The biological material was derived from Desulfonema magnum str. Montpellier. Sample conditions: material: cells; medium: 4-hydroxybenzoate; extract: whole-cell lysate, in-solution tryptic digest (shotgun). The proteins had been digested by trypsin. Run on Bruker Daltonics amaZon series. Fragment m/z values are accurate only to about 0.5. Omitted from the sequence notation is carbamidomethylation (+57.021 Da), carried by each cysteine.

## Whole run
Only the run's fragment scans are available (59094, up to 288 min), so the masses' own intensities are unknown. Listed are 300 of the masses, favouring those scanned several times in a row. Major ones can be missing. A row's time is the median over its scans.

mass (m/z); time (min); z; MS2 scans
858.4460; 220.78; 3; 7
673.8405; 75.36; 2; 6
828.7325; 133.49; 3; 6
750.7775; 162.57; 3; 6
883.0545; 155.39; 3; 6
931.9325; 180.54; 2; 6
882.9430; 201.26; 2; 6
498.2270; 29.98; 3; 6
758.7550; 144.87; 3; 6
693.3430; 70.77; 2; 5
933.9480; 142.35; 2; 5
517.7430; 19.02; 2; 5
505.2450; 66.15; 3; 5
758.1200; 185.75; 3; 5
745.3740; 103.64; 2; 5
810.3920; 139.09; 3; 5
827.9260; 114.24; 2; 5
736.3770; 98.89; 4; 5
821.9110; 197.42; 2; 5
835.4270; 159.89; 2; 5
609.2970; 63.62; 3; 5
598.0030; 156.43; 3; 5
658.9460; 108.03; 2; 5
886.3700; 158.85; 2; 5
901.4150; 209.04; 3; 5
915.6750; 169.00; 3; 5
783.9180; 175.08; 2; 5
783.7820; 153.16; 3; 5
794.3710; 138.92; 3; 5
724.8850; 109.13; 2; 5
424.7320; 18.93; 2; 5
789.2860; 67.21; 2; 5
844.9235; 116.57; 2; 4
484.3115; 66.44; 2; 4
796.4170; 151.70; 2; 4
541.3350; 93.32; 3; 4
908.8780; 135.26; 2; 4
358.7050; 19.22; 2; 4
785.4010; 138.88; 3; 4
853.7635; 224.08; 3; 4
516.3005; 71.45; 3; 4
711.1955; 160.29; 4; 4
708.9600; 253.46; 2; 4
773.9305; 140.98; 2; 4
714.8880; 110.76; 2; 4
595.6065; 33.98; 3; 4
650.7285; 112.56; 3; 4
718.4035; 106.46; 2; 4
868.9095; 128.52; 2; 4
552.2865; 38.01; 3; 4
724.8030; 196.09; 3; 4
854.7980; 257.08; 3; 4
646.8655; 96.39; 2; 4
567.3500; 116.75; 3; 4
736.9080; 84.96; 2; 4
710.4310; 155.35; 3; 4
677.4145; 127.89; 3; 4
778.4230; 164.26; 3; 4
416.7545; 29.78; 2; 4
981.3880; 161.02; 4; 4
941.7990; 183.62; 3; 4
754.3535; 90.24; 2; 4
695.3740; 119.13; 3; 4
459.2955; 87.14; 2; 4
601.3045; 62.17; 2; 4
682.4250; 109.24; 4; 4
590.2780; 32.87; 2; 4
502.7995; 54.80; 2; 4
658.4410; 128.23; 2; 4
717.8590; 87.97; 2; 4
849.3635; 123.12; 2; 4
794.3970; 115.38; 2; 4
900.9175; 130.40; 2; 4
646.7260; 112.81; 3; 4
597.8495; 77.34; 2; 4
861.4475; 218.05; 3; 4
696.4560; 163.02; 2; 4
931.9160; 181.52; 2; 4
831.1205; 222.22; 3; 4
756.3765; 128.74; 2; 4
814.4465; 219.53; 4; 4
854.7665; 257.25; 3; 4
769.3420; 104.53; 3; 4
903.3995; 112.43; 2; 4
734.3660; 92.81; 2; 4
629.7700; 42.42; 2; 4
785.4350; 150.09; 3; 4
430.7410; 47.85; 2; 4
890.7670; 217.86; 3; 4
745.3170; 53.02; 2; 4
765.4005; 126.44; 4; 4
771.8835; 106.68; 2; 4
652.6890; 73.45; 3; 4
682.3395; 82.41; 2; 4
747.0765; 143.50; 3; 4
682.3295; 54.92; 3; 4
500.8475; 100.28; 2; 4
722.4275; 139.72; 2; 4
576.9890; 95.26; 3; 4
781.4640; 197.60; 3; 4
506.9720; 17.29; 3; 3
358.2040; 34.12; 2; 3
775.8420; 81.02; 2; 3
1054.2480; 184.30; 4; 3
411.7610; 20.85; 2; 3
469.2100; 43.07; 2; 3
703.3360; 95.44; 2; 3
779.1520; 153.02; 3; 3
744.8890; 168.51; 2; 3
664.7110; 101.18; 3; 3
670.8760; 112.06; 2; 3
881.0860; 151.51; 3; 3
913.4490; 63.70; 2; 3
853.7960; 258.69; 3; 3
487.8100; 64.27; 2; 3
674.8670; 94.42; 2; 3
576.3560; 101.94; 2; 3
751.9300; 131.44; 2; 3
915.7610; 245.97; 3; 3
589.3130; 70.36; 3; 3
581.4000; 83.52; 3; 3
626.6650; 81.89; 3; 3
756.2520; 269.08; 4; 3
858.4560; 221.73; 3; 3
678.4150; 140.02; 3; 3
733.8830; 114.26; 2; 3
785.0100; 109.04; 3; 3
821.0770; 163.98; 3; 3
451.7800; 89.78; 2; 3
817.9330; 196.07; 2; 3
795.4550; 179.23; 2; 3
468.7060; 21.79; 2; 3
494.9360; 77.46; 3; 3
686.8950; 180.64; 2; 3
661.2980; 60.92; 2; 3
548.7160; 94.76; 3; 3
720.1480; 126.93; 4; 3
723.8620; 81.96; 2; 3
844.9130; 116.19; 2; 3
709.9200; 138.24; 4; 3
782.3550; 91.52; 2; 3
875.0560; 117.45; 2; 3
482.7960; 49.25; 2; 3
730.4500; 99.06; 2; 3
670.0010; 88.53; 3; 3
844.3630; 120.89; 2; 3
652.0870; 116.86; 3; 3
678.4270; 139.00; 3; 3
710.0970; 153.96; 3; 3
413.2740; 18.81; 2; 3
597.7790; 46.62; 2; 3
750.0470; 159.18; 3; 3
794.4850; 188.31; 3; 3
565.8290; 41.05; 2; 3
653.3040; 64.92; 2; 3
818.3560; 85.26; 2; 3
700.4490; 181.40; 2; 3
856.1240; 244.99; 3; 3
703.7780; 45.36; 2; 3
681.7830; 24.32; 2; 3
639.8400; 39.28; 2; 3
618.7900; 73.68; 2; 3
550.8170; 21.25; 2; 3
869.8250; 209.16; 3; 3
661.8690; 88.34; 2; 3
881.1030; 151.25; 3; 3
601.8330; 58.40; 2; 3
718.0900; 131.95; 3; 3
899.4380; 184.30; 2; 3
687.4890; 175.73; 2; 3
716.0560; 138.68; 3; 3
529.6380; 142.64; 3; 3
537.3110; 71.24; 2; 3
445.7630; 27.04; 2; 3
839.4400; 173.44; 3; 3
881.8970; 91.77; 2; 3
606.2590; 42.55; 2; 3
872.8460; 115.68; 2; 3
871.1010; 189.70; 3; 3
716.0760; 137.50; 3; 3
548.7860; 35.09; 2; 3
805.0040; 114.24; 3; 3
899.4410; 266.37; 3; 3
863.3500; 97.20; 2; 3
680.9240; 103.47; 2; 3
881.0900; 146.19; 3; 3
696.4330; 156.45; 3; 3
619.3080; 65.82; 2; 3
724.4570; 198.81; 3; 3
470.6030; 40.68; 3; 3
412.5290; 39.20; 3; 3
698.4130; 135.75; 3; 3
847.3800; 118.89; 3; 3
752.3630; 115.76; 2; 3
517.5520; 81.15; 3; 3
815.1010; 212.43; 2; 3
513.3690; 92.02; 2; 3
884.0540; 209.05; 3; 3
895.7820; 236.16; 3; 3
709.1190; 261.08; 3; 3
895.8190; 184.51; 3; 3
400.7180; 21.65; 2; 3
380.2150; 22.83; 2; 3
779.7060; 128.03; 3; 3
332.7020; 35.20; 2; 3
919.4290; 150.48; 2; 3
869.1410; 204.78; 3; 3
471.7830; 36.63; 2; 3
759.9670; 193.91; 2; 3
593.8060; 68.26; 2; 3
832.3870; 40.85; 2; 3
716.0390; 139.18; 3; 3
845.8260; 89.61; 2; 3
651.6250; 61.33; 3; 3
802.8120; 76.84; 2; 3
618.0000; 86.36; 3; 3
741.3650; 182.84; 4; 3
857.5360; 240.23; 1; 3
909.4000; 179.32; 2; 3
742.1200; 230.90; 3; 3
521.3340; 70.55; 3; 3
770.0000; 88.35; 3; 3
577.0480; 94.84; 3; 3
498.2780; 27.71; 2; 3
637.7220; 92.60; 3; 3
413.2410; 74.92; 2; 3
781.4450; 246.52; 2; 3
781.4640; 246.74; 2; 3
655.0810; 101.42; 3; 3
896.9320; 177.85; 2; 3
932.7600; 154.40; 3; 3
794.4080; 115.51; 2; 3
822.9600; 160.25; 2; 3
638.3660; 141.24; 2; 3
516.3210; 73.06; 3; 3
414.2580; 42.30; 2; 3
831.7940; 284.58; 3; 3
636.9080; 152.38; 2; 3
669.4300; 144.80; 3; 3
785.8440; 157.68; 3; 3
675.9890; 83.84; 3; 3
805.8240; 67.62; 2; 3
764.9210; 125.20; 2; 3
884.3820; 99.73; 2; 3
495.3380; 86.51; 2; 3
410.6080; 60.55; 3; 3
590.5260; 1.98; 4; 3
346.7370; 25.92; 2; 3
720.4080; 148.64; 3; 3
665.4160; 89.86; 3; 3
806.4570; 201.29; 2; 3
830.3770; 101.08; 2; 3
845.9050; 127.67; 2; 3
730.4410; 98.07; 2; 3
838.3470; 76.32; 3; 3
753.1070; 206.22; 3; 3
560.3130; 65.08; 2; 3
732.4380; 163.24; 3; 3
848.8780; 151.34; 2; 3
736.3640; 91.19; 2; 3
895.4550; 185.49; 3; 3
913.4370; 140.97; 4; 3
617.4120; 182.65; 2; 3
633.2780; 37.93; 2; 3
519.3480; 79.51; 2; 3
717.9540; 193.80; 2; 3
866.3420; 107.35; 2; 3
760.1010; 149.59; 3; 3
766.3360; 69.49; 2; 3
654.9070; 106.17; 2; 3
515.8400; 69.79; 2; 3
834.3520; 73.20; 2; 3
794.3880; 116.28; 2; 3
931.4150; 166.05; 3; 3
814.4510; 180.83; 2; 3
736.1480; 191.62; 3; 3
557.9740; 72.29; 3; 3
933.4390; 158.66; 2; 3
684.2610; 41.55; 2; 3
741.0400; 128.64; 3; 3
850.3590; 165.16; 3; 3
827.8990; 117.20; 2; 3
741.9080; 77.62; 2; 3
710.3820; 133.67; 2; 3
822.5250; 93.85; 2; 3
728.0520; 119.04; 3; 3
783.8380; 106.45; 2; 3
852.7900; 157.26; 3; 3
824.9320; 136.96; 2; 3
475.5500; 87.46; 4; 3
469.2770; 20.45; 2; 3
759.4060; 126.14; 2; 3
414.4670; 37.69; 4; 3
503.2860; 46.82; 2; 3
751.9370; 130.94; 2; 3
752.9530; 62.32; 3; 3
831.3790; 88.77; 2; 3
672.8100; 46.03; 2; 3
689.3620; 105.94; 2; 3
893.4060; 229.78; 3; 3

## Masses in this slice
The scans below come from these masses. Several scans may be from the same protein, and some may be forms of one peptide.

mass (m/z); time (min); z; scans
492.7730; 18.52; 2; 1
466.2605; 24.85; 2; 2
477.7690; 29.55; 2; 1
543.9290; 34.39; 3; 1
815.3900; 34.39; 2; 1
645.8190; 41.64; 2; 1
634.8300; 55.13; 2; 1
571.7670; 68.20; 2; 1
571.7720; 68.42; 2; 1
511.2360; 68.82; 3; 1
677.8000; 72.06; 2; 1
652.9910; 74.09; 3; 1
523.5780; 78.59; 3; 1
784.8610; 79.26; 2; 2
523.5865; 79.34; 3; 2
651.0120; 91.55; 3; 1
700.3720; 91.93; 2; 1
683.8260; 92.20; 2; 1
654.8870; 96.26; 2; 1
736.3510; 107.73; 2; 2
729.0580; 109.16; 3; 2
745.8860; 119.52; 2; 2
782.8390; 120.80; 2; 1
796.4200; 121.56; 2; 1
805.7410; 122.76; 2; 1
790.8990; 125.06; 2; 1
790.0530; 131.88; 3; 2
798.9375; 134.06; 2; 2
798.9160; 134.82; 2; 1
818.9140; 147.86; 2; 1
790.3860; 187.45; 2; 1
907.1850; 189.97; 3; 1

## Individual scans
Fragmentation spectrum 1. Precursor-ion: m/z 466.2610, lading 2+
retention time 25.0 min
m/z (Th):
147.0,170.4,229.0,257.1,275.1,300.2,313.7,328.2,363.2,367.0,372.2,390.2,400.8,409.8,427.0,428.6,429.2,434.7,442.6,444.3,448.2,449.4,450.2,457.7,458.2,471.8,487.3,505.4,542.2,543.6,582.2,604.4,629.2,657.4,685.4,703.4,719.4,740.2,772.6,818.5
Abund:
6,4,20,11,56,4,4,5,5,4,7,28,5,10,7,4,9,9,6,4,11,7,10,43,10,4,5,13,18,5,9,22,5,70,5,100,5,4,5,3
Interpreted peaks:
147.0  y1
229.0  b2
257.1  y2-H2O
275.1  y2
300.2  a3
328.2  b3
372.2  y3-H2O
390.2  y3
409.8  y7++
427.0  b4
457.7  precursor-H2O++
458.2  precursor-NH3++
487.3  y4-H2O
505.4  y4
542.2  b5
604.4  y5
657.4  b6
685.4  y6-H2O
703.4  y6
818.5  y7
Candidate: IDVVDDKK
Posterior probability: 99%
From: Electron transfer flavoprotein subunit beta (dnm_006990, A0A975BGM3)

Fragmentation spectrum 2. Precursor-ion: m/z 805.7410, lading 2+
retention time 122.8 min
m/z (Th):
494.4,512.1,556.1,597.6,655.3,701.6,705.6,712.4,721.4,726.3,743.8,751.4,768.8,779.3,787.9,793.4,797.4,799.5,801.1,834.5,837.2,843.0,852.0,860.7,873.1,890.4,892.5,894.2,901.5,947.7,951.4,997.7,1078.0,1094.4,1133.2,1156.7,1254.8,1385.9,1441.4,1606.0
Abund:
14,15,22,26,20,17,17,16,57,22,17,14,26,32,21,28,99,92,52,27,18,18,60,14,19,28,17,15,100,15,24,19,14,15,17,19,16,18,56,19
Interpreted peaks: none made
Candidate: no peptide assigned

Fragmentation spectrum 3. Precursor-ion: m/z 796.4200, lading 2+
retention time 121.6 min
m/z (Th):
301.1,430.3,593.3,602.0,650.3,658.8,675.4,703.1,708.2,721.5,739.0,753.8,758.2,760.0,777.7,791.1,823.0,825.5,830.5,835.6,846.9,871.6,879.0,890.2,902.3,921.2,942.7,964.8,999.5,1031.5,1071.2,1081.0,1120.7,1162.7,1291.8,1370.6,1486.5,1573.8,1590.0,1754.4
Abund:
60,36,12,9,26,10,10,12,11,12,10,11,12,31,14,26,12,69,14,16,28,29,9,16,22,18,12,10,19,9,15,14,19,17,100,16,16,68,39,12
Interpreted peaks:
301.1  y3
430.3  y4
593.3  y5
650.3  y6
721.5  y7
871.6  b8
921.2  y9
942.7  b9
999.5  b10
1162.7  b11
1291.8  b12
1370.6  b13-H2O
Candidate: LIMEAIEAAGYEPGK
Posterior probability: 90%
From: Enolase (eno, A0A975GL54)

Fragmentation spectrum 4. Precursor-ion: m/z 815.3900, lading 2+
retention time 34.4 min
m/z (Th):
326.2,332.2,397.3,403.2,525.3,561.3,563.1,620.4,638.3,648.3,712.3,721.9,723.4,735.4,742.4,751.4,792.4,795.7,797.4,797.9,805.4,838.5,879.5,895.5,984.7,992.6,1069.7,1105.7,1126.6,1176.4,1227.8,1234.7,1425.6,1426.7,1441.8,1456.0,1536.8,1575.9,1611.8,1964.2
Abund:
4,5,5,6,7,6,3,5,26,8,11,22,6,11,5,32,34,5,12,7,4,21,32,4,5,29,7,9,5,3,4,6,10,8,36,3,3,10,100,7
Interpreted peaks:
326.2  b3
332.2  y3
397.3  b4
403.2  y4
525.3  b6
561.3  y6
620.4  b7-H2O
638.3  b7
648.3  y7
712.3  y16-H2O++
721.9  y16++
723.4  a8
735.4  y8
742.4  b17++
751.4  b8
792.4  y9
838.5  b9
879.5  y10
895.5  b10
992.6  y11
1069.7  b12
1105.7  y12
1126.6  b13
1227.8  b14
1441.8  y16
Candidate: MGHAGAIISGSSGTAQGK
Posterior probability: 99%
From: Succinate--CoA ligase [ADP-forming] subunit alpha (sucD2, A0A975GRA7)

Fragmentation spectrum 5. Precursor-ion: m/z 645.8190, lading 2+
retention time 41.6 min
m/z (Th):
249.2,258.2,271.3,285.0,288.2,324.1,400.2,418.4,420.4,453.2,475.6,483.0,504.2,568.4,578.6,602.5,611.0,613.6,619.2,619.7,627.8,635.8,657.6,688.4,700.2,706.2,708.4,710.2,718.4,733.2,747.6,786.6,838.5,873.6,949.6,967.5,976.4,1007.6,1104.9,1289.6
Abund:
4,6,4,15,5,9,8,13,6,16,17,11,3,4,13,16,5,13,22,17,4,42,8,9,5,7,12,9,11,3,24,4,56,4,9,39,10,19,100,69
Interpreted peaks:
324.1  b3
400.2  y4-H2O
418.4  y4
453.2  b4
602.5  y10++
710.2  b6
838.5  y7
873.6  b7
949.6  y8-H2O
967.5  y8
1104.9  y9
Candidate: SVHEPCYTGLK
Posterior probability: 99%
From: ATP synthase subunit alpha (atpA, A0A975BXY0)

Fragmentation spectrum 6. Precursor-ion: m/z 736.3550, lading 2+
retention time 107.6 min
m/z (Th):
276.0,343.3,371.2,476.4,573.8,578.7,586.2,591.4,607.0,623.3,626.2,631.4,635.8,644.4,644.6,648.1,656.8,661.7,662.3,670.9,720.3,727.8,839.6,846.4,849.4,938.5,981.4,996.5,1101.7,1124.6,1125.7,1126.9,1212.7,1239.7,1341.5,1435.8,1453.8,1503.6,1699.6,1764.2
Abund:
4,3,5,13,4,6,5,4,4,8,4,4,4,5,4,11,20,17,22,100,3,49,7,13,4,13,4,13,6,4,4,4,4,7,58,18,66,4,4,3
Interpreted peaks:
343.3  a4
371.2  b4
476.4  y4
591.4  b6
607.0  y10-H2O++
623.3  y5
644.4  y11++
670.9  b12++
720.3  b7
727.8  precursor-H2O++
849.4  b8
938.5  y8
996.5  b9
1101.7  y9
1124.6  b10
1212.7  y10-H2O
1239.7  b11
Candidate: ALGEYGEEFKDTL
Posterior probability: 99%
From: ATP synthase subunit alpha (atpA, A0A975BXY0)

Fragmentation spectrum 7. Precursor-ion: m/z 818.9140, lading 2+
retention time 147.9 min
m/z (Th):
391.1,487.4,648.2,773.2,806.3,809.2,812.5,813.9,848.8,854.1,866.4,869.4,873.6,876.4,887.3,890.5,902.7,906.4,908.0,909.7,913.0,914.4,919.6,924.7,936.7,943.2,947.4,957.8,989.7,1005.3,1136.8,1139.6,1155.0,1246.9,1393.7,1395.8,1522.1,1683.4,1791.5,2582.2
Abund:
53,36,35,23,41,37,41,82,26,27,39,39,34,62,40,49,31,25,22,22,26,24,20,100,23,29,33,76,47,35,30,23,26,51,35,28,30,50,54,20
Interpreted peaks:
391.1  y3
487.4  y4-NH3
648.2  b7
876.4  y7
890.5  b9
989.7  y8
1005.3  b10
1136.8  y9
1246.9  b12
1393.7  b13
1395.8  y12
Candidate: IGAAGMFIEDQLFPK
Posterior probability: 99%
From: 2-methylisocitrate lyase (dnm_064600, A0A975BSH6)

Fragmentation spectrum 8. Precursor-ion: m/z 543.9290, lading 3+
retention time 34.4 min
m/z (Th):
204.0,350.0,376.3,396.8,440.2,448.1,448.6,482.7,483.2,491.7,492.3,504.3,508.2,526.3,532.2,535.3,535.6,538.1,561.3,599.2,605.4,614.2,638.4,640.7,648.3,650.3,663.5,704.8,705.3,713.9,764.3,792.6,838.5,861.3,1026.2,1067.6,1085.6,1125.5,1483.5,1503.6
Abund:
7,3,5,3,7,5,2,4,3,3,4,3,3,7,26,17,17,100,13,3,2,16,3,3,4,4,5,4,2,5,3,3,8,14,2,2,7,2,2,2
Same neutral mass as scan 4, in a different charge state and at about the same time. Shared peaks include that scan's b7, b9, y6, y7 and y9.
Interpreted peaks:
204.0  y2
376.3  b8++
396.8  y9++
440.2  y10++
448.1  b10++
482.7  b11-H2O++
491.7  b11++
504.3  y5
526.3  b12-H2O++
535.3  b12++
538.1  precursor-H2O+++
561.3  y6
605.4  b14-H2O++
614.2  b14++
638.4  b7
648.3  y7
704.8  b16-H2O++
713.9  b16++
792.6  y9
838.5  b9
861.3  y10-H2O
1483.5  b17
Candidate: MGHAGAIISGSSGTAQGK
Posterior probability: 99%
From: Succinate--CoA ligase [ADP-forming] subunit alpha (sucD2, A0A975GRA7)

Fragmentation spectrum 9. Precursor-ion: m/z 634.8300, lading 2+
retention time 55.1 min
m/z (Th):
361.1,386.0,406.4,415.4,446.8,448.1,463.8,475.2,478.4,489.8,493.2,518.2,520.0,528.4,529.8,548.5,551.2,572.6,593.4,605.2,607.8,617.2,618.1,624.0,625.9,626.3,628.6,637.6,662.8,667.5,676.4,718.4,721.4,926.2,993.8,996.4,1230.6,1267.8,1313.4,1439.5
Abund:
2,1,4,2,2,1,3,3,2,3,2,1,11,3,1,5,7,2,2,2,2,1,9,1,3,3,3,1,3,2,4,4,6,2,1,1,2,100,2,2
Interpreted peaks:
463.8  y8++
520.0  y9-NH3++
528.4  y9++
548.5  y4
551.2  b6
625.9  precursor-H2O++
718.4  y6
721.4  b8
Candidate: AAAEAHGLPLYR
Posterior probability: 90%
From: Enolase (eno, A0A975GL54)

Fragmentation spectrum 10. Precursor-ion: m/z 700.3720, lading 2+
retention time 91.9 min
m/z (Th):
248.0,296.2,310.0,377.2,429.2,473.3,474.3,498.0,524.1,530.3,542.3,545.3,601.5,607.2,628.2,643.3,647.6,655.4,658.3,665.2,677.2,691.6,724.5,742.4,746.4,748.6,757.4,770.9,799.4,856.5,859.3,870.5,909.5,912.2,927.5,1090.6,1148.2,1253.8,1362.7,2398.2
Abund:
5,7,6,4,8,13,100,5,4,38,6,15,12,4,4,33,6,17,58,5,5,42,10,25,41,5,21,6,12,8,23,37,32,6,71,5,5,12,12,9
Interpreted peaks:
473.3  y3
530.3  y4 or b5
601.5  y5
643.3  b6
658.3  y6
691.6  precursor-H2O++
724.5  b7-H2O
742.4  b7
757.4  y7
799.4  b8
870.5  y8
909.5  b10-H2O
927.5  b10
1090.6  b11
1253.8  b12
Candidate: VTDDVLVGAGYYK
Posterior probability: 99%
From: Double Cache 2 domain-containing protein (dnm_043390, A0A975BMP2)

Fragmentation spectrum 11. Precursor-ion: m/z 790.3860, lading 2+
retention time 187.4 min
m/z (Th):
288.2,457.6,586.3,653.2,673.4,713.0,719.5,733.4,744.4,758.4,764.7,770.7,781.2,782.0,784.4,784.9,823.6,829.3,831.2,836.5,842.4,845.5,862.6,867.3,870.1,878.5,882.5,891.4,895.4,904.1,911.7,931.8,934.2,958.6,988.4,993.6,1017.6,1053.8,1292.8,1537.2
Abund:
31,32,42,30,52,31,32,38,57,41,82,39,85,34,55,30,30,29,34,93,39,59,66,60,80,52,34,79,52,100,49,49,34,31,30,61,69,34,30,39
Interpreted peaks:
586.3  y4
673.4  y5
744.4  y6
781.2  precursor-H2O++
836.5  b9
Candidate: (pyro)-QIGLALDAAASEFYK
Posterior probability: 90%
From: Enolase (eno, A0A975GL54)

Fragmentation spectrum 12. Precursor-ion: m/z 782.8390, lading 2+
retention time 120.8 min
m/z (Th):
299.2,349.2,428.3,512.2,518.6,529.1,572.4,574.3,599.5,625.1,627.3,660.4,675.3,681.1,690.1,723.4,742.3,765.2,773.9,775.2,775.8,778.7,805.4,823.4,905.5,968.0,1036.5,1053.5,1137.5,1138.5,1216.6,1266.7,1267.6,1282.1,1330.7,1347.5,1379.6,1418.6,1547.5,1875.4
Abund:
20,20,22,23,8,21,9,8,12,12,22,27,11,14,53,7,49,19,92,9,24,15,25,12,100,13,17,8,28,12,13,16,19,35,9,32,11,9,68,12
Interpreted peaks:
299.2  b3
349.2  y3
428.3  b4
512.2  y4 or b5-NH3
518.6  y8++
529.1  b5
627.3  y5
660.4  b6
690.1  y11++
742.3  y6
773.9  precursor-H2O++
805.4  b7-H2O
823.4  b7
905.5  y7
1036.5  y8
1053.5  b9
1137.5  y9
1138.5  y9 isotope
1216.6  b10
1266.7  y10
1330.7  b11-NH3
1347.5  b11
1379.6  y11
1418.6  b12
Candidate: NALETMYDDYMAK
Posterior probability: 99%
From: Rubrerythrin domain-containing protein (dnm_056420, A0A975BQ45)

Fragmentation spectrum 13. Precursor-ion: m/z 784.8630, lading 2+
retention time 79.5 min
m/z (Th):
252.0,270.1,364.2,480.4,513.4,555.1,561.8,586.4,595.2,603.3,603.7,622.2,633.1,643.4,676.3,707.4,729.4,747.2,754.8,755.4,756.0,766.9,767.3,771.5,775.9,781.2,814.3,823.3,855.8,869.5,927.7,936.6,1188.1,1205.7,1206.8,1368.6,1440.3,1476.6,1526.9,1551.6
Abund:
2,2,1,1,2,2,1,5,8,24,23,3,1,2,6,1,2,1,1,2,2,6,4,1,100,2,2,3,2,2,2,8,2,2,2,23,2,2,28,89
Interpreted peaks:
603.3  y10++
676.3  y5
775.9  precursor-H2O++
823.3  y6
936.6  y7
1368.6  y11
Candidate: EAYPGDIFYNHSR
Posterior probability: 99%
From: ATP synthase subunit alpha (atpA, A0A975BXY0)

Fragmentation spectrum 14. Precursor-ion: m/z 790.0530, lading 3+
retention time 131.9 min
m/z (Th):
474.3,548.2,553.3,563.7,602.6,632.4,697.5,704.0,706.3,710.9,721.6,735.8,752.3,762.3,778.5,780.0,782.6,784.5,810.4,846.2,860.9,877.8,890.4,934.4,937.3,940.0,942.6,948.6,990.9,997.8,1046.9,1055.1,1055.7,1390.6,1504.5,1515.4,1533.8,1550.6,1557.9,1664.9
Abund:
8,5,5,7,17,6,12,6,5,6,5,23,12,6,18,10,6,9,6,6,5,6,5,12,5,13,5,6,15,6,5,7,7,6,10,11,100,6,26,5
Interpreted peaks:
474.3  a4
602.6  y10++
632.4  b5-NH3
697.5  y18-H2O+++
706.3  y6
710.9  b12++
735.8  y19+++
752.3  y13++
810.4  y14++
860.9  y15++
934.4  y16++
940.0  b16++
948.6  y8
990.9  y17++
997.8  b17++
1390.6  y12
Candidate: YPQIFTDLADKQEITDDLDK
Posterior probability: 99%
From: ATP synthase subunit alpha (atpA, A0A975BXY0)

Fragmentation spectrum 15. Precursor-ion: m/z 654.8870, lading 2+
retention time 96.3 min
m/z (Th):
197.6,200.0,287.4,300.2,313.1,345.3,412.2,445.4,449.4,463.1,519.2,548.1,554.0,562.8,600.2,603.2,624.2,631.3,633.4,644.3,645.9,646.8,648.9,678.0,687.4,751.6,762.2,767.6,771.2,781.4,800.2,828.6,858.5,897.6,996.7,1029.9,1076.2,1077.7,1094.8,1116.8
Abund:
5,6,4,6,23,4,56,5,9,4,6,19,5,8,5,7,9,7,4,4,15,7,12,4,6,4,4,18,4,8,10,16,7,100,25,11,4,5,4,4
Interpreted peaks:
313.1  b3
345.3  y3
412.2  b4
449.4  y9++
562.8  y11++
644.3  y6
645.9  precursor-H2O++
800.2  y8
897.6  y9
996.7  y10
1077.7  b11
1116.8  b12-H2O
Candidate: IAQVPVGEAVLGR
Posterior probability: 99%
From: ATP synthase subunit alpha (atpA, A0A975BXY0)

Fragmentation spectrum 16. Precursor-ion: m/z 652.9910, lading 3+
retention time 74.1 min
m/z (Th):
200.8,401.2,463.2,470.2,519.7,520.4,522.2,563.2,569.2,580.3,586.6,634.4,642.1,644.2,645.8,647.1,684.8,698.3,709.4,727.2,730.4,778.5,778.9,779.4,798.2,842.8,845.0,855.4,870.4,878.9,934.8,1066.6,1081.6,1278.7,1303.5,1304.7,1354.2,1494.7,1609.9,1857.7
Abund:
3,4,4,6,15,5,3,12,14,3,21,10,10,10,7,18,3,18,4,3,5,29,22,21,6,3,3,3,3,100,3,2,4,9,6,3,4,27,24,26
Interpreted peaks:
200.8  b2
463.2  b4
470.2  y4-H2O
569.2  y12++
586.6  y17+++
647.1  precursor-H2O+++
698.3  y14++
798.2  y8
855.4  y9
878.9  y17++
1494.7  y15
1609.9  y16
1857.7  y18
Candidate: VTFDVEEGPKGPAAANVQK
Posterior probability: 90%
From: Major cold shock protein (cspA2, A0A975BH51)

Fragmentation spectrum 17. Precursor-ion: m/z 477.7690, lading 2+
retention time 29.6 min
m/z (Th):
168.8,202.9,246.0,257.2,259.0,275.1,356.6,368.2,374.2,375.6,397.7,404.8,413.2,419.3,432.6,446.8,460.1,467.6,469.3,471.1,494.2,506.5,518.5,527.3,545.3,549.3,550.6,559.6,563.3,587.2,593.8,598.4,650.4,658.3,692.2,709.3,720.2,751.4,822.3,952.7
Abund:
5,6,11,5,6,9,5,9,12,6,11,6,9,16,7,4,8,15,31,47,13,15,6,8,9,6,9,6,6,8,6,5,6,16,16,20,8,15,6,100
Interpreted peaks:
246.0  y2
368.2  b5
374.2  y3
419.3  b9++
563.3  b7-H2O
587.2  y5
658.3  y6
692.2  b8-NH3
709.3  b8
Candidate: GPAAANVQKV
Posterior probability: 98%
From: Major cold shock protein (cspA2, A0A975BH51)

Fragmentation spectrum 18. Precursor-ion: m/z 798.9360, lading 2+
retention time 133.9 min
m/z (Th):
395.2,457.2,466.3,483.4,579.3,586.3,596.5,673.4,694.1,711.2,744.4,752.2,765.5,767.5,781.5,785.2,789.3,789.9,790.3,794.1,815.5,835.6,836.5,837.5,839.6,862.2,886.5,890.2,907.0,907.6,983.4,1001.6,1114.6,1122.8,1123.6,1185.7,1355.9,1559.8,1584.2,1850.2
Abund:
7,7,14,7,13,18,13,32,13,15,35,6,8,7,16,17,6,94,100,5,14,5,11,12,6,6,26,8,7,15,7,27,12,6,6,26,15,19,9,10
Relative to scan 11, the neutral mass is about 17.10 Da heavier. The peaks in common include scan 11's y4, y5 and y6.
Interpreted peaks:
395.2  b4-NH3
457.2  y3
466.3  b5-NH3
483.4  b5
579.3  b6-NH3
586.3  y4
596.5  b6
673.4  y5
744.4  y6
765.5  b8-NH3
790.3  precursor-H2O++
815.5  y7
835.6  b9-H2O
836.5  b9-NH3
886.5  y8
907.6  b10-NH3
983.4  y9-H2O
1001.6  y9
1114.6  y10
1122.8  b12-H2O
1185.7  y11
1355.9  y13
Candidate: QIGLALDAAASEFYK
Posterior probability: 99%
From: Enolase (eno, A0A975GL54)

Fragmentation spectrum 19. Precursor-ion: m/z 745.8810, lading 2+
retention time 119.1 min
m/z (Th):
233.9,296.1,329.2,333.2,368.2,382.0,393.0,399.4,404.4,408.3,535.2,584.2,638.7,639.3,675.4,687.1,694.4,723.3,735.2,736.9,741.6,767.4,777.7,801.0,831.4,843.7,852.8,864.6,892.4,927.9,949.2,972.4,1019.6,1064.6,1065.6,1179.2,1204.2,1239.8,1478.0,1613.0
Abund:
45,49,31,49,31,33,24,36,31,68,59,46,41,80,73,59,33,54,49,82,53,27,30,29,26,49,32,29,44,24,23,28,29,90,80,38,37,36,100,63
Interpreted peaks:
233.9  y2
296.1  b3-H2O
333.2  y3
404.4  y4
535.2  y5
639.3  y12++
736.9  precursor-H2O++
777.7  y7
892.4  y8
1064.6  y10
Candidate: LTVLGDDELMAVSK
Posterior probability: 99%
From: Pyridoxal 5'-phosphate synthase subunit PdxS (pdxS, A0A975GRR1)

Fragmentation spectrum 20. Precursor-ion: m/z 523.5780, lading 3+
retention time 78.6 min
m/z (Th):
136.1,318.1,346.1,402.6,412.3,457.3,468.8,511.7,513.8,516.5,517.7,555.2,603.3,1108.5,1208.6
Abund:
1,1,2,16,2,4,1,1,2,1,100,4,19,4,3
Interpreted peaks:
136.1  imm(Y)
346.1  b3-H2O
402.6  y10+++
412.3  y6++
457.3  y11+++
517.7  precursor-H2O+++
555.2  y9++
603.3  y10++
1108.5  y9
Candidate: EAYPGDIFYNHSR
Posterior probability: 90%
From: ATP synthase subunit alpha (atpA, A0A975BXY0)

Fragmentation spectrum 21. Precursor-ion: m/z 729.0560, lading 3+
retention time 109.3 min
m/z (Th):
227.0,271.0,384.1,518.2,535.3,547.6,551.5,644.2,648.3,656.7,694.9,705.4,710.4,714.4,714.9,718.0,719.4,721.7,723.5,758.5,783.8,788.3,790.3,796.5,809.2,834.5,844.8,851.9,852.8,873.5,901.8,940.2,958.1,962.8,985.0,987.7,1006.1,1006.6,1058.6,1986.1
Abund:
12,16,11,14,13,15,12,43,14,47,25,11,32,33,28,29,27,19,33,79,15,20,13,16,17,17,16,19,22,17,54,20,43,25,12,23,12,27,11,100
Interpreted peaks:
271.0  b3
384.1  b4
518.2  b10++
644.2  y10++
656.7  b12++
694.9  y11++
705.4  b13-H2O++ or y18+++
714.4  b13++
723.5  precursor-H2O+++
758.5  y6
788.3  y13++
851.9  y14++
873.5  y7
901.8  y15++
958.1  y16++
987.7  y8
1006.1  b18++
1986.1  y17
Candidate: AQAIVQSVTHYNDPEILMR
Posterior probability: 99%
From: Pyridoxal 5'-phosphate synthase subunit PdxS (pdxS, A0A975GRR1)

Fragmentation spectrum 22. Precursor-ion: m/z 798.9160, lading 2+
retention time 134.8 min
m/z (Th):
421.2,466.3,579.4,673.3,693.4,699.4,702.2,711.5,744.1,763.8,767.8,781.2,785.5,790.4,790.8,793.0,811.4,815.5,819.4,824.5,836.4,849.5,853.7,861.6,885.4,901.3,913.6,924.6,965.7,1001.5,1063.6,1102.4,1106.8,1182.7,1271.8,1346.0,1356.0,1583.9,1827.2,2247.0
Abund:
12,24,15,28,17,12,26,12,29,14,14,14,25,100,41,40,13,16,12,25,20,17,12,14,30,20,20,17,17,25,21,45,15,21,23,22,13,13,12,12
The same precursor as scan 18. The peaks in common include scan 18's y5, y7 and y9.
Interpreted peaks:
466.3  b5-NH3
579.4  b6-NH3
673.3  y5
693.4  b7-H2O
711.5  b7
790.8  precursor-NH3++
815.5  y7
836.4  b9-NH3
924.6  b10
1001.5  y9
Candidate: QIGLALDAAASEFYK
Posterior probability: 90%
From: Enolase (eno, A0A975GL54)

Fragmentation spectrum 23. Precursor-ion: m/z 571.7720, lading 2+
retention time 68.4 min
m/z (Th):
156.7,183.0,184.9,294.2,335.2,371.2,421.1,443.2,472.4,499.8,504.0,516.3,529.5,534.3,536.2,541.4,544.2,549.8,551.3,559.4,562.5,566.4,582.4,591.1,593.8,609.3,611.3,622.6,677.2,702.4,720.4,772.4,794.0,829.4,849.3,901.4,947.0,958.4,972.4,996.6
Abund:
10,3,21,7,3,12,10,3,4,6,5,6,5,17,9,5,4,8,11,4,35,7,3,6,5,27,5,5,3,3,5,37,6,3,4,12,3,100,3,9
Against scan 6, the neutral mass is about 329.17 Da lighter. Shared peaks include scan 6's b4, b7, b8 and b9. Shifted by that mass: scan 6's y5 to 294.2 (y2 here), y8 to 609.3 (y5 here), y9 to 772.4 (y6 here).
Interpreted peaks:
294.2  y2
371.2  b4
516.3  b5-H2O
534.3  b5
536.2  y9++
562.5  precursor-H2O++
609.3  y5
702.4  b7-H2O
720.4  b7
772.4  y6
849.3  b8
901.4  y7
958.4  y8
996.6  b9
Candidate: ALGEYGEEFK
Posterior probability: 99%
From: ATP synthase subunit alpha (atpA, A0A975BXY0)

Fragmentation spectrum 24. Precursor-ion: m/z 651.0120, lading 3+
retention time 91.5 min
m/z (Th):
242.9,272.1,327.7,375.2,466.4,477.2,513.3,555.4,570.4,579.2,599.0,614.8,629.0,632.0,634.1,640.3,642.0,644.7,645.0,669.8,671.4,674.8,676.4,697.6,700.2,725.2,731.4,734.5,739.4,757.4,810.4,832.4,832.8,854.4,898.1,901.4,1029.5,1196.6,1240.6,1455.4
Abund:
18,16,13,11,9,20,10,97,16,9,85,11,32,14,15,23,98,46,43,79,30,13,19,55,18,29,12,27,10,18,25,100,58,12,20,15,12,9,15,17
Interpreted peaks:
327.7  y6++
466.4  y12+++ or b5-H2O
555.4  b6
599.0  y16+++
634.1  y11++
640.3  b12-H2O++
645.0  precursor-H2O+++
697.6  b13++
734.5  y13++
832.4  y15++
898.1  y16++
Candidate: GVMPVAEEKPCVPEAPLK
Posterior probability: 90%
From: Uncharacterized protein (dnm_059080, A0A975BQJ3)

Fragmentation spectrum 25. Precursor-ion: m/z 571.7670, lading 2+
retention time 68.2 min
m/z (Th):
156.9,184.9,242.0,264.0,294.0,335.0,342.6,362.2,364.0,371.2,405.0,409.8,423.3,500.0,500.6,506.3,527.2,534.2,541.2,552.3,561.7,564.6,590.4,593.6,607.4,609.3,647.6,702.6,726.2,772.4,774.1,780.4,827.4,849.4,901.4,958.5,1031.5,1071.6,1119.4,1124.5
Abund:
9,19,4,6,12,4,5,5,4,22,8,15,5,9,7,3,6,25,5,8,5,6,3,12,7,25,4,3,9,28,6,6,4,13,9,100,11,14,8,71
The same precursor as scan 23 and at about the same time. The peaks in common include that scan's b4, b5, b8, y2, y5, y6, y7 and y8.
Interpreted peaks:
294.0  y2
371.2  b4
423.3  y3
506.3  a5
534.2  b5
552.3  y4
609.3  y5
772.4  y6
849.4  b8
901.4  y7
958.5  y8
1071.6  y9
Candidate: ALGEYGEEFK
Posterior probability: 99%
From: ATP synthase subunit alpha (atpA, A0A975BXY0)

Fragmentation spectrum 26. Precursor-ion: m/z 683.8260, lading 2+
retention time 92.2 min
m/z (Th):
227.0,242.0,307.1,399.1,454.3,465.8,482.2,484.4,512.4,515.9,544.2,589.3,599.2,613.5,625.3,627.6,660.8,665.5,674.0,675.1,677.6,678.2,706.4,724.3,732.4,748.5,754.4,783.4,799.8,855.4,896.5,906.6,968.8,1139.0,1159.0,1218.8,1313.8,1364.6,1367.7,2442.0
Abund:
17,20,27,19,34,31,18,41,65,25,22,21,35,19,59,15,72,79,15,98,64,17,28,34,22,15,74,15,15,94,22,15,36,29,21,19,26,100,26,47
Interpreted peaks:
242.0  a3
307.1  y2
399.1  b4
454.3  y3
484.4  a5
512.4  b5
599.2  y10++
613.5  b6
625.3  y5
627.6  y11++
675.1  precursor-H2O++
724.3  b7-H2O
754.4  y6
799.8  b8
855.4  y7
896.5  b9-NH3
968.8  y8
Candidate: LGVELTEGNFCK
Posterior probability: 99%
From: 4Fe-4S dicluster domain-containing protein (dnm_090980, A0A975BWC6)

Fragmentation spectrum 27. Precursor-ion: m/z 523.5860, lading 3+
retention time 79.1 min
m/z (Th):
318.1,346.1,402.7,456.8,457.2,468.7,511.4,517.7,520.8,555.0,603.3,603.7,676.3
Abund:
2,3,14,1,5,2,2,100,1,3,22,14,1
The same precursor as scan 20 and at about the same time. The peaks in common include scan 20's y9++, y10++, y10+++ and y11+++.
Interpreted peaks:
346.1  b3-H2O
402.7  y10+++
457.2  y11+++
517.7  precursor-H2O+++
555.0  y9++
603.3  y10++
Candidate: EAYPGDIFYNHSR
Posterior probability: 90%
From: ATP synthase subunit alpha (atpA, A0A975BXY0)

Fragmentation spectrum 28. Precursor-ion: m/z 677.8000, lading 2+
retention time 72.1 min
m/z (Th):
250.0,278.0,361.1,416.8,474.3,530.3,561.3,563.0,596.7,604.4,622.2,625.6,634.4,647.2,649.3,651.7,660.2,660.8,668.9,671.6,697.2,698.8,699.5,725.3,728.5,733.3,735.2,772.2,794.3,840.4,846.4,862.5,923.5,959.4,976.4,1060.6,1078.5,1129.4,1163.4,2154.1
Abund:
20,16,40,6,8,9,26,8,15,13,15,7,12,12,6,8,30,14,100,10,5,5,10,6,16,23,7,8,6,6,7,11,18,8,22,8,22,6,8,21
Interpreted peaks:
250.0  a2
278.0  b2
361.1  y2
474.3  y3
530.3  y9-H2O++
561.3  y4
622.2  b5
668.9  precursor-H2O++
733.3  y6
794.3  b7
862.5  y7
959.4  y8-NH3
976.4  y8
1060.6  y9-NH3
1163.4  b10-NH3
Candidate: NYTNEGDSIWR
Posterior probability: 99%
From: succinate dehydrogenase (sdhA1, A0A975GNA3)

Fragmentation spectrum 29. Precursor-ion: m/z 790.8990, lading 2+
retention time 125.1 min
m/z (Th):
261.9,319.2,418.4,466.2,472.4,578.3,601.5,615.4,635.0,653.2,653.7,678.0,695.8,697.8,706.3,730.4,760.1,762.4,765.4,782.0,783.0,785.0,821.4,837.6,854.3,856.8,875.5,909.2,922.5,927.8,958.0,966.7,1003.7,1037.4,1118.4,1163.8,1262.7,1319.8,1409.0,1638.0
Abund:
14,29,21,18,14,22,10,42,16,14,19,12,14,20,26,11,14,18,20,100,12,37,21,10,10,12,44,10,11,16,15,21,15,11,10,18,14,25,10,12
Interpreted peaks:
319.2  y3
418.4  y4
578.3  y5
615.4  b6
706.3  y6
762.4  b7
782.0  precursor-H2O++
875.5  b8
966.7  y8
1003.7  b9
1163.8  b10
1262.7  b11
1319.8  b12
Candidate: DLESAVFIQCVGSR
Posterior probability: 99%
From: 4Fe-4S dicluster domain-containing protein (dnm_090980, A0A975BWC6)

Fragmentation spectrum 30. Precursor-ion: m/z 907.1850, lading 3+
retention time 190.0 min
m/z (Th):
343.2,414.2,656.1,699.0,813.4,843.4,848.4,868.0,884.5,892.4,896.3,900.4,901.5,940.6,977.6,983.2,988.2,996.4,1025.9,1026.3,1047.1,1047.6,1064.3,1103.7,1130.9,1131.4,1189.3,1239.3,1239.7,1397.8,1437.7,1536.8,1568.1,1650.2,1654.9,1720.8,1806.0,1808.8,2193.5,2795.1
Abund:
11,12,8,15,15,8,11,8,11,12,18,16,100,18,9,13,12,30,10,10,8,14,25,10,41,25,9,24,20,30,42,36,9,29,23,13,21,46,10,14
Interpreted peaks:
656.1  y5
813.4  a8
884.5  y7
901.5  precursor-H2O+++
983.2  b19++
996.4  y18++
1047.1  y19++
1103.7  y20++
1130.9  b22-H2O++
1239.3  y23++
1437.7  y12
1536.8  y13
1650.2  y14
1720.8  y15
Candidate: IETGLLTLASAIVPNKVDEVSQFFK
Posterior probability: 90%
From: 4Fe-4S dicluster domain-containing protein (dnm_090980, A0A975BWC6)

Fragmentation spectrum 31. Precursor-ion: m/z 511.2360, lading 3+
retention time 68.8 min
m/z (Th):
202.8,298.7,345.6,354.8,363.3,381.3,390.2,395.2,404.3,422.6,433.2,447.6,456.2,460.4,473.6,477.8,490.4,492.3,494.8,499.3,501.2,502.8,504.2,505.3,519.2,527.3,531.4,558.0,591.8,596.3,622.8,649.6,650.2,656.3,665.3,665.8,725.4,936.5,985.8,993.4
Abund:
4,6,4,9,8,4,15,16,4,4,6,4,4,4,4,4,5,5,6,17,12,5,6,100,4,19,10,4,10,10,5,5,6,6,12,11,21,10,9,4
Interpreted peaks:
298.7  y5++
354.8  b6++
363.3  y6++ or y3-H2O
381.3  y3
395.2  b7-H2O++ or y10+++
505.3  precursor-H2O+++
591.8  y10++
596.3  y5
656.3  y11-H2O++
665.3  y11++
725.4  y6
936.5  b8
Candidate: DSFKETVETNFSK
Posterior probability: 99%
From: Uncharacterized protein (dnm_047640, A0A975BNC4)

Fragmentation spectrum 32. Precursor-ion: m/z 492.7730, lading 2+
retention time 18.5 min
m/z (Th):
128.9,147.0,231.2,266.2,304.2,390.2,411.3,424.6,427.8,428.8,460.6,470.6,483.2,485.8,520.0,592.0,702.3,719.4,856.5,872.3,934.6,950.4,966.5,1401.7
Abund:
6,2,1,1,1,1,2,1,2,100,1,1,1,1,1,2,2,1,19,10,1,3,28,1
Interpreted peaks:
128.9  y1-H2O
147.0  y1
266.2  b2
428.8  y7++
702.3  y6-NH3
856.5  y7
Candidate: KHQAMLEK
Posterior probability: 80%
Also possible: something unlisted, probability 20%
From: Rubrerythrin domain-containing protein (dnm_056420, A0A975BQ45), if the peptide is right

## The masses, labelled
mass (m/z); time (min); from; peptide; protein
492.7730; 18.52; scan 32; KHQAMLEK (uncertain); Rubrerythrin domain-containing protein (A0A975BQ45), if the peptide is right
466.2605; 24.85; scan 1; IDVVDDKK; Electron transfer flavoprotein subunit beta (A0A975BGM3)
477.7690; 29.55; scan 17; GPAAANVQKV; cspA2
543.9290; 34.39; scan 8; MGHAGAIISGSSGTAQGK; sucD2
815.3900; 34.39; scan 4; MGHAGAIISGSSGTAQGK; sucD2
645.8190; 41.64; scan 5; SVHEPCYTGLK; atpA
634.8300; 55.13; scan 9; AAAEAHGLPLYR; eno
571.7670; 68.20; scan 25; ALGEYGEEFK; atpA
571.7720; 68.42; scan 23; ALGEYGEEFK; atpA
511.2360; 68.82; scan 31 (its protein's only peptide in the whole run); DSFKETVETNFSK; Uncharacterized protein (A0A975BNC4) (rests on one peptide)
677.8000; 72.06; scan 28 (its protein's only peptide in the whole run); NYTNEGDSIWR; sdhA1 (rests on one peptide)
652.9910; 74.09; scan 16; VTFDVEEGPKGPAAANVQK; cspA2
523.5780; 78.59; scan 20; EAYPGDIFYNHSR; atpA
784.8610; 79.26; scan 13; EAYPGDIFYNHSR; atpA
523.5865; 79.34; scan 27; EAYPGDIFYNHSR; atpA
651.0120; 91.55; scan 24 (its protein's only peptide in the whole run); GVMPVAEEKPCVPEAPLK; Uncharacterized protein (A0A975BQJ3) (rests on one peptide)
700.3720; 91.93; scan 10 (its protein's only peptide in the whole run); VTDDVLVGAGYYK; Double Cache 2 domain-containing protein (A0A975BMP2) (rests on one peptide)
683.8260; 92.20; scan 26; LGVELTEGNFCK; 4Fe-4S dicluster domain-containing protein (A0A975BWC6)
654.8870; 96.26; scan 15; IAQVPVGEAVLGR; atpA
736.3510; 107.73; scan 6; ALGEYGEEFKDTL; atpA
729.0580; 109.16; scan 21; AQAIVQSVTHYNDPEILMR; pdxS
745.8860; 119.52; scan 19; LTVLGDDELMAVSK; pdxS
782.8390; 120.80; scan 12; NALETMYDDYMAK; Rubrerythrin domain-containing protein (A0A975BQ45)
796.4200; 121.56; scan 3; LIMEAIEAAGYEPGK; eno
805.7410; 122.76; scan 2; no label; -
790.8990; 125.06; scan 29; DLESAVFIQCVGSR; 4Fe-4S dicluster domain-containing protein (A0A975BWC6)
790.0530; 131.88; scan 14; YPQIFTDLADKQEITDDLDK; atpA
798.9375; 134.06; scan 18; QIGLALDAAASEFYK; eno
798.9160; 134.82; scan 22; QIGLALDAAASEFYK; eno
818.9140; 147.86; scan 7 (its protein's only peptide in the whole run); IGAAGMFIEDQLFPK; 2-methylisocitrate lyase (A0A975BSH6) (rests on one peptide)
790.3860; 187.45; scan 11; (pyro)-QIGLALDAAASEFYK; eno
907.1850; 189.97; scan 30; IETGLLTLASAIVPNKVDEVSQFFK; 4Fe-4S dicluster domain-containing protein (A0A975BWC6)

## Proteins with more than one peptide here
- Scans 3, 9, 11, 18 and 22: 3 peptides of Enolase (eno, A0A975GL54). These scans cover residues 121-132 and 221-250 of its 426 residues.
- Scans 5, 6, 13, 14, 15, 20, 23, 25 and 27: 6 peptides of ATP synthase subunit alpha (atpA, A0A975BXY0). These scans cover residues 94-106, 141-151, 284-296, 477-496 and 501-513 of its 513 residues.
- Scans 16 and 17: 2 peptides of Major cold shock protein (cspA2, A0A975BH51). These scans cover residues 47-66 of its 66 residues.
- Scans 19 and 21: 2 peptides of Pyridoxal 5'-phosphate synthase subunit PdxS (pdxS, A0A975GRR1). These scans cover residues 173-186 and 247-265 of its 293 residues.
- Scans 26, 29 and 30: 3 peptides of 4Fe-4S dicluster domain-containing protein (dnm_090980, A0A975BWC6). These scans cover residues 774-785, 1137-1150 and 1242-1266 of its 1413 residues.